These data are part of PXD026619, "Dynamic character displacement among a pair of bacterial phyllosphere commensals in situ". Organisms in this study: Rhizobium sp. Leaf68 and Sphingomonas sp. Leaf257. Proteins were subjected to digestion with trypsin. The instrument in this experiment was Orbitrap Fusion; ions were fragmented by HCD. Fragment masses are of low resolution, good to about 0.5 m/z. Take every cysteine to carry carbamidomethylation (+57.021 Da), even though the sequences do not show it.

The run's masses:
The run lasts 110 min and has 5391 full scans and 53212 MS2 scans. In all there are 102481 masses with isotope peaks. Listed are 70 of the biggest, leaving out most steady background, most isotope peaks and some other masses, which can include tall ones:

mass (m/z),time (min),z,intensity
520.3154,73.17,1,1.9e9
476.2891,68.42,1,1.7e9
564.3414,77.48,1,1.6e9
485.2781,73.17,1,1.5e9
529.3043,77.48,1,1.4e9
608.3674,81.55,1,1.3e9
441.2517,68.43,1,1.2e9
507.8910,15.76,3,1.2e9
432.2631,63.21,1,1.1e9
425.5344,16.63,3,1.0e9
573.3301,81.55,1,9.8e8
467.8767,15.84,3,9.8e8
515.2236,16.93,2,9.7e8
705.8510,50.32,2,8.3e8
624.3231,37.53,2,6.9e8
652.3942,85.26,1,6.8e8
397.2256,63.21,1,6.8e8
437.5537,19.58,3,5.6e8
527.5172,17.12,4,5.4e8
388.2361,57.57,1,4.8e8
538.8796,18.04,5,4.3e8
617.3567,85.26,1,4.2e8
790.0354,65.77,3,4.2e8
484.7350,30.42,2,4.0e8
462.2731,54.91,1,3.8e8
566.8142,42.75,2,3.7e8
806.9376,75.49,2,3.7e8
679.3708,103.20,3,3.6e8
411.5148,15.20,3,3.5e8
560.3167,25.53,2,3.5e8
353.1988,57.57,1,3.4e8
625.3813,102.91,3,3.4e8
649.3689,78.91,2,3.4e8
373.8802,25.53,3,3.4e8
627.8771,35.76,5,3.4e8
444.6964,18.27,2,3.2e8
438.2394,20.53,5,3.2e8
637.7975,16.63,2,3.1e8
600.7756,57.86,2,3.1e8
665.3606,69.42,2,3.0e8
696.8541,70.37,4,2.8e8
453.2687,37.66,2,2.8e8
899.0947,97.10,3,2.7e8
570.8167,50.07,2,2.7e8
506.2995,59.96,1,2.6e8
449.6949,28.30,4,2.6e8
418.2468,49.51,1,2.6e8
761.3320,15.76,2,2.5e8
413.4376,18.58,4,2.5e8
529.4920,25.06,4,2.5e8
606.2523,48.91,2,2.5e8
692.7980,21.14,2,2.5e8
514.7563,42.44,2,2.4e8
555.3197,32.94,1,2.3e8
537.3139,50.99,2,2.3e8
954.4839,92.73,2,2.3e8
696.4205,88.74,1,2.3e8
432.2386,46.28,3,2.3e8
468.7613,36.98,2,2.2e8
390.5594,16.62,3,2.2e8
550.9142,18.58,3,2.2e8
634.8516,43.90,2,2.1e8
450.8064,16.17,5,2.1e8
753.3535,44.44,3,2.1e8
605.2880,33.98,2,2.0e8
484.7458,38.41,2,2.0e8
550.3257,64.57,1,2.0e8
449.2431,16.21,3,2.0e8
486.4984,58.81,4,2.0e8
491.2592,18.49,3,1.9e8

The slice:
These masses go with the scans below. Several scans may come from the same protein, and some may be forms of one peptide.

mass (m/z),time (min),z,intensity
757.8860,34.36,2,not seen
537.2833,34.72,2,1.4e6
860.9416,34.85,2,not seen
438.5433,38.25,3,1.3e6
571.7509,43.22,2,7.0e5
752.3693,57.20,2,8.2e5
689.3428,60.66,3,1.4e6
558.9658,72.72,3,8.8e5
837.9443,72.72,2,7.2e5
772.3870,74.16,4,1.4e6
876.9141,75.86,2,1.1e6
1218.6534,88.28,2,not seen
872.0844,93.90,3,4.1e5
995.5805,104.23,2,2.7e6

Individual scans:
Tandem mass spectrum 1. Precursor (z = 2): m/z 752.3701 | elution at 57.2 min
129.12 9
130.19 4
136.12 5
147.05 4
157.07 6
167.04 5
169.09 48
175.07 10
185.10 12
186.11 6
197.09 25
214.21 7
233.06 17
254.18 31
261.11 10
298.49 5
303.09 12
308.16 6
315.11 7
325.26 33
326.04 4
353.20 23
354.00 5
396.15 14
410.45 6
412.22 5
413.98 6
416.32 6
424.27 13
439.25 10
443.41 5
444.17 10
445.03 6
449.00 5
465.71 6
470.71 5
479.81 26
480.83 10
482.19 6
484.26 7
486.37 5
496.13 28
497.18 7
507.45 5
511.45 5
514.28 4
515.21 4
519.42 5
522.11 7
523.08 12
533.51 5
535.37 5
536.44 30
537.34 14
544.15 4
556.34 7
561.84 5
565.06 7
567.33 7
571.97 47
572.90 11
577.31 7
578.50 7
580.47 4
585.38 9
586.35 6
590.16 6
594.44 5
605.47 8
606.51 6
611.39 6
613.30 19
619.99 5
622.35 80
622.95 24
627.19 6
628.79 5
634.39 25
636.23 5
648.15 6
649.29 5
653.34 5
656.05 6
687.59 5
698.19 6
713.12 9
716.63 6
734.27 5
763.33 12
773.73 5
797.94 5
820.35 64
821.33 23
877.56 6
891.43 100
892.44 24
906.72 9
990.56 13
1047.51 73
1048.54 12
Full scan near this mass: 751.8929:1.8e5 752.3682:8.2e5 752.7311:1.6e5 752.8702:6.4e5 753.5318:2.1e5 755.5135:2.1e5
Possible peptides:
1. EMPVGVAGEGGMITR, probability 99%
Source protein: Efflux RND transporter periplasmic adaptor subunit (N4G62_02705, A0ABU5LLX5, Sphingomonas sanguinis)
Assigned peaks:
157.07 → y1-18
175.07 → y1
233.06 → a2
261.11 → b2
439.25 → b4-18
496.13 → b5-18
497.18 → b5-18 isotope
514.28 → b5
577.31 → y5
585.38 → a6
613.30 → b6
622.35 → y13^2+
634.39 → y6
763.33 → y7
820.35 → y8
821.33 → y8 isotope
891.43 → y9
892.44 → y9 isotope
990.56 → y10
1047.51 → y11
1048.54 → y11 isotope

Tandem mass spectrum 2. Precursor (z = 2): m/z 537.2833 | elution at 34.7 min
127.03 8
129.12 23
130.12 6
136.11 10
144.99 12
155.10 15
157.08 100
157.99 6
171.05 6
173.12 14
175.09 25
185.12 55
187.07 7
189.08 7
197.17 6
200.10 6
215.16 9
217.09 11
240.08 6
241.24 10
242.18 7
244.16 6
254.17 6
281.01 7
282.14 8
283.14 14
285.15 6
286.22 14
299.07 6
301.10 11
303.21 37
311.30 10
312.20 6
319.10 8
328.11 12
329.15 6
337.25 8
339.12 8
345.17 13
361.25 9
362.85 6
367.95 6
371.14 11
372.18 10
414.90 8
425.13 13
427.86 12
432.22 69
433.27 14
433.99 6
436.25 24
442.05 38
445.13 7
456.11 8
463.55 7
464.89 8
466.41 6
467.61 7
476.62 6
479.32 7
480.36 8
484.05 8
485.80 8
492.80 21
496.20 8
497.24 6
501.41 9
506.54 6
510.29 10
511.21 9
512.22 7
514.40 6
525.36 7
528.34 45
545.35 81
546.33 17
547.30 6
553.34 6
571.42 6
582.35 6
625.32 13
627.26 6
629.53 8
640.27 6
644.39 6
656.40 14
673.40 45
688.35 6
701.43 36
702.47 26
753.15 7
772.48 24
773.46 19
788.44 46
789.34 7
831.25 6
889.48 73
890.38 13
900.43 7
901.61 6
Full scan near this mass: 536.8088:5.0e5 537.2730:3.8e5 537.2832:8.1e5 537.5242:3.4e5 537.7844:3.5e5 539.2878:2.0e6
Possible peptides:
1. ALTDQLEQR, probability 99%
Source protein: histidine kinase (N4G62_11140, A0ABU5LRL4, Sphingomonas sanguinis)
Assigned peaks:
157.08 → a2
175.09 → y1
185.12 → b2
285.15 → y2-18
286.22 → b3
303.21 → y2
432.22 → y3
433.27 → y3 isotope
528.34 → prec-18^2+
545.35 → y4
546.33 → y4 isotope
625.32 → b6-17
656.40 → y5-17
673.40 → y5
788.44 → y6
789.34 → y6 isotope
889.48 → y7
890.38 → y7 isotope

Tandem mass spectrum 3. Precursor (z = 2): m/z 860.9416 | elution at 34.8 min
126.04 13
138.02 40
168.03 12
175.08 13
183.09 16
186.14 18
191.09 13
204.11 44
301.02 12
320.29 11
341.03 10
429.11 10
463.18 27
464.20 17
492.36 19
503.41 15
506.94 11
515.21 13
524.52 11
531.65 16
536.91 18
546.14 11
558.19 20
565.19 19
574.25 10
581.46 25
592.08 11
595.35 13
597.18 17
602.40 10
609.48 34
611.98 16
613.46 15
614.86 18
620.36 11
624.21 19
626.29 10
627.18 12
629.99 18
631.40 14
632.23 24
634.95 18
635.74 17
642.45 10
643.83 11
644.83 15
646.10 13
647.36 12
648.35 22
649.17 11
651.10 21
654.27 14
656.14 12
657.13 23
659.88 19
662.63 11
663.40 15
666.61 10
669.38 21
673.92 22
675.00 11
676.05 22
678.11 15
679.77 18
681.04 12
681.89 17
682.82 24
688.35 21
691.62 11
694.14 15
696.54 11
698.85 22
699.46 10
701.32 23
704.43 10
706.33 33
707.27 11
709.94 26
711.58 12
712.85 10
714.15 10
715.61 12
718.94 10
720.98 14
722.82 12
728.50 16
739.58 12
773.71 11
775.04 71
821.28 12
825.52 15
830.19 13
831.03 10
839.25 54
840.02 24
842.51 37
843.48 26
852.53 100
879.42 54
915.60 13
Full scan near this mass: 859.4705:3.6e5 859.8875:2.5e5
Possible peptides: unidentified

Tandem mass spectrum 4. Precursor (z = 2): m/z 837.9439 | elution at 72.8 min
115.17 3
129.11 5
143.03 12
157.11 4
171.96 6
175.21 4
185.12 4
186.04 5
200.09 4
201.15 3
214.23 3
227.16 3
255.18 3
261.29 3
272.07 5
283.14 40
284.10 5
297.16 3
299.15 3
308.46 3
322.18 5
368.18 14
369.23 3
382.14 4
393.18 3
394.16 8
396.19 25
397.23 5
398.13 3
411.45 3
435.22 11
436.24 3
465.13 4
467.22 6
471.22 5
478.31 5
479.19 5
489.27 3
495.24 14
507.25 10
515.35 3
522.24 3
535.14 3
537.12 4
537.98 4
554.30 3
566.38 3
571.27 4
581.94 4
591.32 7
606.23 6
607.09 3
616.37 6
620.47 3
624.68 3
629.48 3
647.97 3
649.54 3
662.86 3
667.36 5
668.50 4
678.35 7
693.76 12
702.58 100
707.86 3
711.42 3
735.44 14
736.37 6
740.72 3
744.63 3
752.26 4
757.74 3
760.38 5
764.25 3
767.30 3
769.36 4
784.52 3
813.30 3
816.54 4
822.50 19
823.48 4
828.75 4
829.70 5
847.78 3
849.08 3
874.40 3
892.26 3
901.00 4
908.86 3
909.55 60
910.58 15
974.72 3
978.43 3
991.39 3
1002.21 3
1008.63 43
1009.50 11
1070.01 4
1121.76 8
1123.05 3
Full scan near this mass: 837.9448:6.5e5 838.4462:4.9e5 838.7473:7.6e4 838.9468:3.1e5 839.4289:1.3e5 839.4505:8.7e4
Possible peptides:
1. AAEPGQIVSSGSGVLFR, probability 99%
Source protein: Efflux RND transporter periplasmic adaptor subunit (N4G62_02705, A0ABU5LLX5, Sphingomonas sanguinis)
Assigned peaks:
115.17 → a2
143.03 → b2
157.11 → y1-18
175.21 → y1
272.07 → b3
322.18 → y2
435.22 → y3
436.24 → y3 isotope
537.12 → b6-17
554.30 → b6
591.32 → y5
667.36 → b7
678.35 → y6
702.58 → y14^2+
735.44 → y7
736.37 → y7 isotope
822.50 → y8
823.48 → y8 isotope
909.55 → y9
910.58 → y9 isotope
1008.63 → y10
1009.50 → y10 isotope
1121.76 → y11

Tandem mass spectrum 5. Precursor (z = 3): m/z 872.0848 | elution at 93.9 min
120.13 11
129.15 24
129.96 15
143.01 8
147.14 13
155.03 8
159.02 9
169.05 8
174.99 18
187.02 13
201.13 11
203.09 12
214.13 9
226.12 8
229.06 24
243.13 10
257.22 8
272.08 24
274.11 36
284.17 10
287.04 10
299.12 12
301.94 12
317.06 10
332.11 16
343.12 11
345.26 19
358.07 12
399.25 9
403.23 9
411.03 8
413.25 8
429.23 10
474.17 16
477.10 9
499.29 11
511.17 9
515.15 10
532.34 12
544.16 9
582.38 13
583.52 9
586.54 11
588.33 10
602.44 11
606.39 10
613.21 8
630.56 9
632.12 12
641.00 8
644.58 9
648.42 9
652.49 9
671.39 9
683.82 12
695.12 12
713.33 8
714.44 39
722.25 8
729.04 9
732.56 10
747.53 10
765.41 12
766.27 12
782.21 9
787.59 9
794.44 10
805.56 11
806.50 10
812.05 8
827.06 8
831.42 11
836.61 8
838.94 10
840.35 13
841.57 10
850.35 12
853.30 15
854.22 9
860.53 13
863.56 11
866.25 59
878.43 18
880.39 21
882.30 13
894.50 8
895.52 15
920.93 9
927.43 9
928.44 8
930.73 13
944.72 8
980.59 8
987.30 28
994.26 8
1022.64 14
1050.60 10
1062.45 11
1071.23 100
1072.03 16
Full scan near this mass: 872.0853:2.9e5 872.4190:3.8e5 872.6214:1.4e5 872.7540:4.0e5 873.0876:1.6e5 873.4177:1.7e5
Possible peptides:
1. AAMAEPANSEINDHLGDIYWALGR, probability 98%
Source protein: Uncharacterized protein (NS319_01500, A0A147I7M5, Sphingomonas sanguinis)
Assigned peaks:
143.01 → b2
159.02 → immonium W
214.13 → y2-18
274.11 → b3
399.25 → y4-17
474.17 → b5
602.44 → y5
714.44 → y19^3+
765.41 → y6
866.25 → prec-18^3+
878.43 → y7
1022.64 → y18^2+
1050.60 → y9
1071.23 → y19^2+

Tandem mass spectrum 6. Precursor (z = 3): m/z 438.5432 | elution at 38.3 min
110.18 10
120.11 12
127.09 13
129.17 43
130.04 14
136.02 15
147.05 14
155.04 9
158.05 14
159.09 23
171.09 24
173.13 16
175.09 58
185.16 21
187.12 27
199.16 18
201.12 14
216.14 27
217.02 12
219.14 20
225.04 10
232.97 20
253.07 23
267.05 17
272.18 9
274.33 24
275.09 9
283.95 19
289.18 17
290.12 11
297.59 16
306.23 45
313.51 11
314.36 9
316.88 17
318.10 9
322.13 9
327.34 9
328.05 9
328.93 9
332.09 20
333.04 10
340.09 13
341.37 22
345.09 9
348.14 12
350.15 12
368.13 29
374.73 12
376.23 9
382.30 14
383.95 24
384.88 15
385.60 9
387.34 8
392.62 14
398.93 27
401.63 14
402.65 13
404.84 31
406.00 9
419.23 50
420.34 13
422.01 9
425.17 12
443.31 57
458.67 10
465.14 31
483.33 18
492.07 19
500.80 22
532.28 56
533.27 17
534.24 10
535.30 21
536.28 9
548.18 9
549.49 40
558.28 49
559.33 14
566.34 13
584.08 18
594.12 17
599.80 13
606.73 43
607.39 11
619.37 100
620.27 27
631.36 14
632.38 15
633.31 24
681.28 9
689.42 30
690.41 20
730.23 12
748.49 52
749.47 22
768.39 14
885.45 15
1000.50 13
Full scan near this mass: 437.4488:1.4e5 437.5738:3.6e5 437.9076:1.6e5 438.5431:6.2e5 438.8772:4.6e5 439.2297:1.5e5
Possible peptides:
1. TPDDHESLLMR, probability 99%
Source protein: Uncharacterized protein (N4G62_17720, A0ABU5LVV8, Sphingomonas sanguinis)
Assigned peaks:
110.18 → immonium H
171.09 → a2
175.09 → y1
199.16 → b2
289.18 → y2-17
306.23 → y2
348.14 → b6^2+
374.73 → y6^2+
404.84 → y10^3+
419.23 → y3
420.34 → y3 isotope
443.31 → y7^2+
500.80 → y8^2+
532.28 → y4
533.27 → y4 isotope
558.28 → y9^2+
606.73 → y10^2+
619.37 → y5
620.27 → y5 isotope
748.49 → y6
749.47 → y6 isotope
885.45 → y7
1000.50 → y8

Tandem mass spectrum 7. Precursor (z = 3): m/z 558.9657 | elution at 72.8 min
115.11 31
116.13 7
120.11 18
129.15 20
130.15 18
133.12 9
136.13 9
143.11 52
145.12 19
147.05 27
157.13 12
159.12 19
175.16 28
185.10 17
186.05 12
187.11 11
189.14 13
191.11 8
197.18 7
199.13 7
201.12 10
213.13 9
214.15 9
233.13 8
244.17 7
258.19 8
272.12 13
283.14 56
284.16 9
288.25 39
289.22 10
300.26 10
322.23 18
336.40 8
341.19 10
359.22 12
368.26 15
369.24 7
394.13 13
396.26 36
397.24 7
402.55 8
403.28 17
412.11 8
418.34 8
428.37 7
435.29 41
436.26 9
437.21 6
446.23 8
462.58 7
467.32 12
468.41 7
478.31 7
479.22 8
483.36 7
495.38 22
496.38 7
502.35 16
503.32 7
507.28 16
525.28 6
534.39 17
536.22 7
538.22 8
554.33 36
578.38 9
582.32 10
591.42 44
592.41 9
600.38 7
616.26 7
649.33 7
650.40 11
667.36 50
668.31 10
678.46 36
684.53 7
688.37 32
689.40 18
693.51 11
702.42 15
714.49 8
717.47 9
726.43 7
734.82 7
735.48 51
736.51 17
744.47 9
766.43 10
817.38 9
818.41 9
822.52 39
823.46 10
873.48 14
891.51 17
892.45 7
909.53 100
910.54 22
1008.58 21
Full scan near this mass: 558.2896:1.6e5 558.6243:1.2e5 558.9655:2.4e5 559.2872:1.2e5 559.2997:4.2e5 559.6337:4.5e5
The same neutral mass as scan 4, in a different charge state and at about the same time. Recurring here: scan 4's y3, y5, y6, y7, y8, y9, y10 and y14^2+.
Possible peptides:
1. AAEPGQIVSSGSGVLFR, probability 99%
Source protein: Efflux RND transporter periplasmic adaptor subunit (N4G62_02705, A0ABU5LLX5, Sphingomonas sanguinis)
Assigned peaks:
115.11 → a2
120.11 → immonium F
143.11 → b2
157.13 → y1-18
175.16 → y1
244.17 → a3
272.12 → b3
322.23 → y2
341.19 → a4
368.26 → y7^2+
369.24 → b4
412.11 → y8^2+
418.34 → b9-18^2+ or y3-17
435.29 → y3
436.26 → y3 isotope
534.39 → y4
536.22 → b6-18
554.33 → b6
591.42 → y5
592.41 → y5 isotope
649.33 → b7-18
650.40 → b7-17
667.36 → b7
668.31 → b7 isotope
678.46 → y6
702.42 → y14^2+
717.47 → y7-18
735.48 → y7
736.51 → y7 isotope
766.43 → b8
822.52 → y8
823.46 → y8 isotope
909.53 → y9
910.54 → y9 isotope
1008.58 → y10

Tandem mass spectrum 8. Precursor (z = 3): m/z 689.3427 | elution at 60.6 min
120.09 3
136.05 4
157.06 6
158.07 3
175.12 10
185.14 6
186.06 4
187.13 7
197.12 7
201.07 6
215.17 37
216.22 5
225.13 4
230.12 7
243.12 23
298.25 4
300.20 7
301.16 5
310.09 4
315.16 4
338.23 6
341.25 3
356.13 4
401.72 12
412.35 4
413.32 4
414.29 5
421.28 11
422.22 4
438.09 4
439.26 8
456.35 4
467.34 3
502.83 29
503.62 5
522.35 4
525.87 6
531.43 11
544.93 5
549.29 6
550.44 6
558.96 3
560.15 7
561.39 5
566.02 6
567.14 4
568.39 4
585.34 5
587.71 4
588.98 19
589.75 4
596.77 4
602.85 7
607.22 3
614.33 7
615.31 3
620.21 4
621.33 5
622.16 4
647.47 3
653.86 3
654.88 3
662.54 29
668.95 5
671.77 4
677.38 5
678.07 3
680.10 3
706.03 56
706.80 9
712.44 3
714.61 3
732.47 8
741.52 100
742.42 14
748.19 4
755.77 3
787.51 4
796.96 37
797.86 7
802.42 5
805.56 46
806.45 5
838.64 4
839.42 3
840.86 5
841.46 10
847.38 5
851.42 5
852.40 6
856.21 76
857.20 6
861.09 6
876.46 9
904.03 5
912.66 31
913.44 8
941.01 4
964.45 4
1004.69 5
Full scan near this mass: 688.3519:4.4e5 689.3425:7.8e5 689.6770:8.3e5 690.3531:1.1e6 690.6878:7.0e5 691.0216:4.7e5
Possible peptides:
1. ELLTQASFGDSDEASALRR, probability 99%
Source protein: Uncharacterized protein (N4G62_17720, A0ABU5LVV8, Sphingomonas sanguinis)
Assigned peaks:
120.09 → immonium F
175.12 → y1
215.17 → a2
243.12 → b2
356.13 → b3
401.72 → y7^2+
439.26 → b4-18
502.83 → y9^2+
531.43 → y15-18^3+ or b10^2+
588.98 → y11^2+
662.54 → y12^2+
706.03 → y13^2+
741.52 → y14^2+
802.42 → y7
805.56 → y15^2+
856.21 → y16^2+
912.66 → y17^2+

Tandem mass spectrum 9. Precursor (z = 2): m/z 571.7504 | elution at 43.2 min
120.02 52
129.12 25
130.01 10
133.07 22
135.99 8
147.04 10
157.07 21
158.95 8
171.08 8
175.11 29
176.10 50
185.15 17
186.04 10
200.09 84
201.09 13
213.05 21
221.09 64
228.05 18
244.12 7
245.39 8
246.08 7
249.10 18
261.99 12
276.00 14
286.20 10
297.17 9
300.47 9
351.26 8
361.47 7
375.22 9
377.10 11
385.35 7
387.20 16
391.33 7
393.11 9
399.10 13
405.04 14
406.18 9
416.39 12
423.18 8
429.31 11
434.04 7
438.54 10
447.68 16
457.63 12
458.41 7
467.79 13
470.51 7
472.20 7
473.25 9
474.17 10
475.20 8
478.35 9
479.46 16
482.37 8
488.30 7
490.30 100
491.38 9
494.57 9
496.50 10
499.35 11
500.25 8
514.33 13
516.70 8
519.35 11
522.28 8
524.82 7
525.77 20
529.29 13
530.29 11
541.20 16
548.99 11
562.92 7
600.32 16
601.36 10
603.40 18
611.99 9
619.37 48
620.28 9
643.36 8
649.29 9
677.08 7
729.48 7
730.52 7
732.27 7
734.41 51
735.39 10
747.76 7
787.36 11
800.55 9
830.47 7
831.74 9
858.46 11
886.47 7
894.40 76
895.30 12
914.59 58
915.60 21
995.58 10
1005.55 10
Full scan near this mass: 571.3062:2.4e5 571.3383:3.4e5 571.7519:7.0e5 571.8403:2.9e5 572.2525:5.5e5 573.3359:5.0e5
Possible peptides:
1. FTCDEPFAR, probability 99%
Source protein: histidine kinase (N4G62_11140, A0ABU5LRL4, Sphingomonas sanguinis)
Assigned peaks:
175.11 → y1
221.09 → a2
246.08 → y2
249.10 → b2
375.22 → y3-18
393.11 → y3
447.68 → y7^2+
472.20 → y4-18
473.25 → y4-17
490.30 → y4
491.38 → y4 isotope
562.92 → prec-18^2+
619.37 → y5
620.28 → y5 isotope
732.27 → b6-18
734.41 → y6
735.39 → y6 isotope
894.40 → y7
895.30 → y7 isotope
995.58 → y8

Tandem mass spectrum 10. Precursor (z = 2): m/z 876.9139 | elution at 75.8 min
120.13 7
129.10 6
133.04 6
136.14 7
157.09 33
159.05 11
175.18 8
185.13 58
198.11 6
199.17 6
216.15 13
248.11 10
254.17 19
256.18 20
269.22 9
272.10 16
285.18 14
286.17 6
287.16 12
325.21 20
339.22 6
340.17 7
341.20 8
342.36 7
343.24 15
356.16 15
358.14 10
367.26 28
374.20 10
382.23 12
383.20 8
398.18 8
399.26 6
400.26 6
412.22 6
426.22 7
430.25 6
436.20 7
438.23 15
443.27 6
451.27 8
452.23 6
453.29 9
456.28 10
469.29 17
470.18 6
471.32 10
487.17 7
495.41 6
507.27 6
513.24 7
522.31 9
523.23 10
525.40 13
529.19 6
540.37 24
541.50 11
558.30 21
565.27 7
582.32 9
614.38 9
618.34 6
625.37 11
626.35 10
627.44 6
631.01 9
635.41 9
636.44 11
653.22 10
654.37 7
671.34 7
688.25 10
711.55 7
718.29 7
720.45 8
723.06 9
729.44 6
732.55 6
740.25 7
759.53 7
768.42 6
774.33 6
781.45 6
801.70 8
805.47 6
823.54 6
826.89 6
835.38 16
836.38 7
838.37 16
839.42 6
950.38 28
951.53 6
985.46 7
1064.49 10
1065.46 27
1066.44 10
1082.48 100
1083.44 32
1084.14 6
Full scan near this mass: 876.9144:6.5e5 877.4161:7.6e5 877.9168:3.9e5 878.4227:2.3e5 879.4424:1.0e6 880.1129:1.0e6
Possible peptides:
1. ALASQSLPFGRFDDDN, probability 99%
Source protein: Uncharacterized protein (N4G62_17720, A0ABU5LVV8, Sphingomonas sanguinis)
Assigned peaks:
120.13 → immonium F
133.04 → y1
157.09 → a2
185.13 → b2
248.11 → y2
256.18 → b3
325.21 → b4-18
343.24 → b4
443.27 → a5
453.29 → b5-18
471.32 → b5
540.37 → b6-18
541.50 → b6-18 isotope
558.30 → b6
625.37 → y5
671.34 → b7
768.42 → b8
781.45 → y6
838.37 → y7
839.42 → y7 isotope
985.46 → y8
1064.49 → y9-18
1065.46 → y9-17
1066.44 → y9-17 isotope
1082.48 → y9
1083.44 → y9 isotope

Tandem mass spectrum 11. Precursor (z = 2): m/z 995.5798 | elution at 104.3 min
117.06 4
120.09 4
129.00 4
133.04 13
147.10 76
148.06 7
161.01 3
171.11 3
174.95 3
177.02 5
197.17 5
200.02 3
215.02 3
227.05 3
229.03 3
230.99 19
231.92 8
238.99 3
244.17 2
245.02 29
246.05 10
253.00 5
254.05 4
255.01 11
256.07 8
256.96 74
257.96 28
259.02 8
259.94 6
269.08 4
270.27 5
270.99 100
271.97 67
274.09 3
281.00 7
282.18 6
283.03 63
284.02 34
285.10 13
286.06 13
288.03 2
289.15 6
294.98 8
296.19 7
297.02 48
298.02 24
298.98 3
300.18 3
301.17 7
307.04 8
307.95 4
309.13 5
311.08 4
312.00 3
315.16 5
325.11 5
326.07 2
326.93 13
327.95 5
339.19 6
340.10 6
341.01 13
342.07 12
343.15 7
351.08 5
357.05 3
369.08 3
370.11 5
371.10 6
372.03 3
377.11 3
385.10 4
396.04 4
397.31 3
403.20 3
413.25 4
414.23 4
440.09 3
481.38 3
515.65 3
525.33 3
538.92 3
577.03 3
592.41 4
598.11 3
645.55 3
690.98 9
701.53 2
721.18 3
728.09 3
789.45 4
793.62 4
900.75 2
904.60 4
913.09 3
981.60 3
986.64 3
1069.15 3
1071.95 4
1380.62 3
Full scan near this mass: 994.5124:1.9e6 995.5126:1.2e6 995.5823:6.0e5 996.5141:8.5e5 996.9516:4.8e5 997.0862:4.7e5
Possible peptides: none found

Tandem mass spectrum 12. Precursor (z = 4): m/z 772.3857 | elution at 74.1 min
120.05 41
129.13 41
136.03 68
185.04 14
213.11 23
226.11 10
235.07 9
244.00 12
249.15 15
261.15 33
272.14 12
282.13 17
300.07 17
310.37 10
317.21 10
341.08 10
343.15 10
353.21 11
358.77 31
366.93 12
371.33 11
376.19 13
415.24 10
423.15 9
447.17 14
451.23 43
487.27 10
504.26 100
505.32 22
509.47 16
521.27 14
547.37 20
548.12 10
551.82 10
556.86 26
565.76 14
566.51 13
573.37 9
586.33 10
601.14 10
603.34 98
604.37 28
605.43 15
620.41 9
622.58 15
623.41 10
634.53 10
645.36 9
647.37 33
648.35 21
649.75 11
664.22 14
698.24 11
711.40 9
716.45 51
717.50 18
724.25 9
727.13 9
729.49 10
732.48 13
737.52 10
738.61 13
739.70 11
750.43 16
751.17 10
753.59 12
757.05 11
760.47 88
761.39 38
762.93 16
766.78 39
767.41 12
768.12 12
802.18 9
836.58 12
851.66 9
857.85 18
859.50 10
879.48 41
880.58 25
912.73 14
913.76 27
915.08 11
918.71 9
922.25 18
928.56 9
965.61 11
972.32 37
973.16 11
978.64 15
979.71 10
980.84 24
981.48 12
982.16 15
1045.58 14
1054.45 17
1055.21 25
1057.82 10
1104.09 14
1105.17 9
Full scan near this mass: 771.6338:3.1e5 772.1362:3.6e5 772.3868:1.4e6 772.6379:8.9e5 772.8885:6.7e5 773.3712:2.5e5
Possible peptides:
1. GGAGHAPVLPDSAIQSDDKGSFVYIVGADNK via the M+1 peak, probability 98%
Source protein: Efflux RND transporter periplasmic adaptor subunit (N4G62_02705, A0ABU5LLX5, Sphingomonas sanguinis)
Assigned peaks:
120.05 → immonium F
129.13 → y1-18
136.03 → immonium Y
226.11 → b6^2+ or b4-17
261.15 → y2
358.77 → y7^2+
376.19 → y3
447.17 → y4
451.23 → b6
504.26 → y5
505.32 → y5 isotope
565.76 → b13^2+
586.33 → y6-17
603.34 → y6
604.37 → y6 isotope
622.58 → b14^2+
647.37 → b8
716.45 → y7
717.50 → y7 isotope
732.48 → a9
760.47 → b9
761.39 → b9 isotope
857.85 → y16^2+
879.48 → y8
880.58 → y8 isotope
922.25 → y17^2+
978.64 → y9 or y18^2+
1054.45 → b22^2+
1057.82 → y20^2+
1104.09 → b23^2+

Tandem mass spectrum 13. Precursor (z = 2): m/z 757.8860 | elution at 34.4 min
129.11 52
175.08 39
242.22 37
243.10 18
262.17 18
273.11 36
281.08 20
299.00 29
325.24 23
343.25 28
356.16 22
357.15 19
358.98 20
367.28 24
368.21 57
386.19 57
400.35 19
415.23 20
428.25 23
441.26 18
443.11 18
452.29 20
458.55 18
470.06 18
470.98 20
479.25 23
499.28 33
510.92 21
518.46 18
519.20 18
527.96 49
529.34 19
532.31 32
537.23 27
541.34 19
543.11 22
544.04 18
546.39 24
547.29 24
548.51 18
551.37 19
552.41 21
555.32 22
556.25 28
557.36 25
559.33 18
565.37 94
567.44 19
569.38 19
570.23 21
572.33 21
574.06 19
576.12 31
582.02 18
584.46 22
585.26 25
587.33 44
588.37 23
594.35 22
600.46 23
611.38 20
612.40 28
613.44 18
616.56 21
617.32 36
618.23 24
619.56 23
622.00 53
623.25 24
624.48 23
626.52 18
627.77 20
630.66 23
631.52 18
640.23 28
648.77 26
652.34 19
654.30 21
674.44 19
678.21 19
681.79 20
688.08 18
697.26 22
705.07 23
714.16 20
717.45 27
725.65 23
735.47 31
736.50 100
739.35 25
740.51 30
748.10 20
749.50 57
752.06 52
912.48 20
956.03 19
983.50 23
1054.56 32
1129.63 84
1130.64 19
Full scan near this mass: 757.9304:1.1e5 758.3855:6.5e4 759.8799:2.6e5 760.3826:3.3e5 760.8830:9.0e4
Possible peptides: unknown

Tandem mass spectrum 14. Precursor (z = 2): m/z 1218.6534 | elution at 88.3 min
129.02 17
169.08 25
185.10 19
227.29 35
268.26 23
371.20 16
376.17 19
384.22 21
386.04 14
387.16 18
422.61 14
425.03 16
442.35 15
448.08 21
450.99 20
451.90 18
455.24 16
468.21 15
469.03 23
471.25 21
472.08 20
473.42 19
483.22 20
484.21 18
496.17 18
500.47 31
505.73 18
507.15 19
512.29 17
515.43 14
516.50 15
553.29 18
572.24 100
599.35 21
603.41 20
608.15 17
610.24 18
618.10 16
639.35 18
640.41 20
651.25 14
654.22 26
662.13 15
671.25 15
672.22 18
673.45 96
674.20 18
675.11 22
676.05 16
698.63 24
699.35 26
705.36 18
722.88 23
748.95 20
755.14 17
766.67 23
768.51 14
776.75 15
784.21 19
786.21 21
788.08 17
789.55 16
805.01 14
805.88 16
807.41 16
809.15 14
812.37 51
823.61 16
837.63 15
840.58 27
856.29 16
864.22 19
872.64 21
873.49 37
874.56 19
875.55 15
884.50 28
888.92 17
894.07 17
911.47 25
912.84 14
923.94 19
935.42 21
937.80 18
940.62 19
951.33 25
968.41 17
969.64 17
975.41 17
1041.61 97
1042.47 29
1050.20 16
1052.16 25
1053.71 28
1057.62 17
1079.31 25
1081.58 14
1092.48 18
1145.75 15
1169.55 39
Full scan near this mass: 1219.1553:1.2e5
Possible peptides:
1. AQLAEADLVGLSVGAPATVTPVGGDK, probability 90%
Source protein: Efflux RND transporter periplasmic adaptor subunit (N4G62_02705, A0ABU5LLX5, Sphingomonas sanguinis)
Assigned peaks:
376.17 → y4
384.22 → b4
496.17 → b5-17
572.24 → y6
673.45 → y7
699.35 → b7
812.37 → b8
873.49 → y9
874.56 → y9 isotope
911.47 → b9
968.41 → b10
1041.61 → y11
1042.47 → y11 isotope
1081.58 → b11
1169.55 → y13

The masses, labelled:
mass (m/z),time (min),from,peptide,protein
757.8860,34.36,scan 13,not assigned,-
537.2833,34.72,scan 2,ALTDQLEQR,histidine kinase (A0ABU5LRL4)
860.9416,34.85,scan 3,not assigned,-
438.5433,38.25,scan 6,TPDDHESLLMR,Uncharacterized protein (A0ABU5LVV8)
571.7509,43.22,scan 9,FTCDEPFAR,histidine kinase (A0ABU5LRL4)
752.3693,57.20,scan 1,EMPVGVAGEGGMITR,Efflux RND transporter periplasmic adaptor subunit (A0ABU5LLX5)
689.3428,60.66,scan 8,ELLTQASFGDSDEASALRR,Uncharacterized protein (A0ABU5LVV8)
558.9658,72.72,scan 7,AAEPGQIVSSGSGVLFR,Efflux RND transporter periplasmic adaptor subunit (A0ABU5LLX5)
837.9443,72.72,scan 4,AAEPGQIVSSGSGVLFR,Efflux RND transporter periplasmic adaptor subunit (A0ABU5LLX5)
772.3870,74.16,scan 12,GGAGHAPVLPDSAIQSDDKGSFVYIVGADNK via the M+1 peak,Efflux RND transporter periplasmic adaptor subunit (A0ABU5LLX5)
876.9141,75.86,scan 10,ALASQSLPFGRFDDDN,Uncharacterized protein (A0ABU5LVV8)
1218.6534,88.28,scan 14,AQLAEADLVGLSVGAPATVTPVGGDK,Efflux RND transporter periplasmic adaptor subunit (A0ABU5LLX5)
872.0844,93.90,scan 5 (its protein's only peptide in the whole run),AAMAEPANSEINDHLGDIYWALGR,Uncharacterized protein (A0A147I7M5) (rests on one peptide)
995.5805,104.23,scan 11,not assigned,-

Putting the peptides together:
- Scans 1, 4, 7, 12 and 14: 4 peptides of Efflux RND transporter periplasmic adaptor subunit (N4G62_02705, A0ABU5LLX5, Sphingomonas sanguinis). These scans cover residues 90-104, 214-230, 241-266 and 310-340 of its 392 residues.
- Scans 2 and 9: 2 peptides of histidine kinase (N4G62_11140, A0ABU5LRL4, Sphingomonas sanguinis). These scans cover residues 378-386 and 489-497 of its 902 residues.
- Scans 6, 8 and 10: 3 peptides of Uncharacterized protein (N4G62_17720, A0ABU5LVV8, Sphingomonas sanguinis). These scans cover residues 32-50, 65-75 and 219-234 of its 234 residues.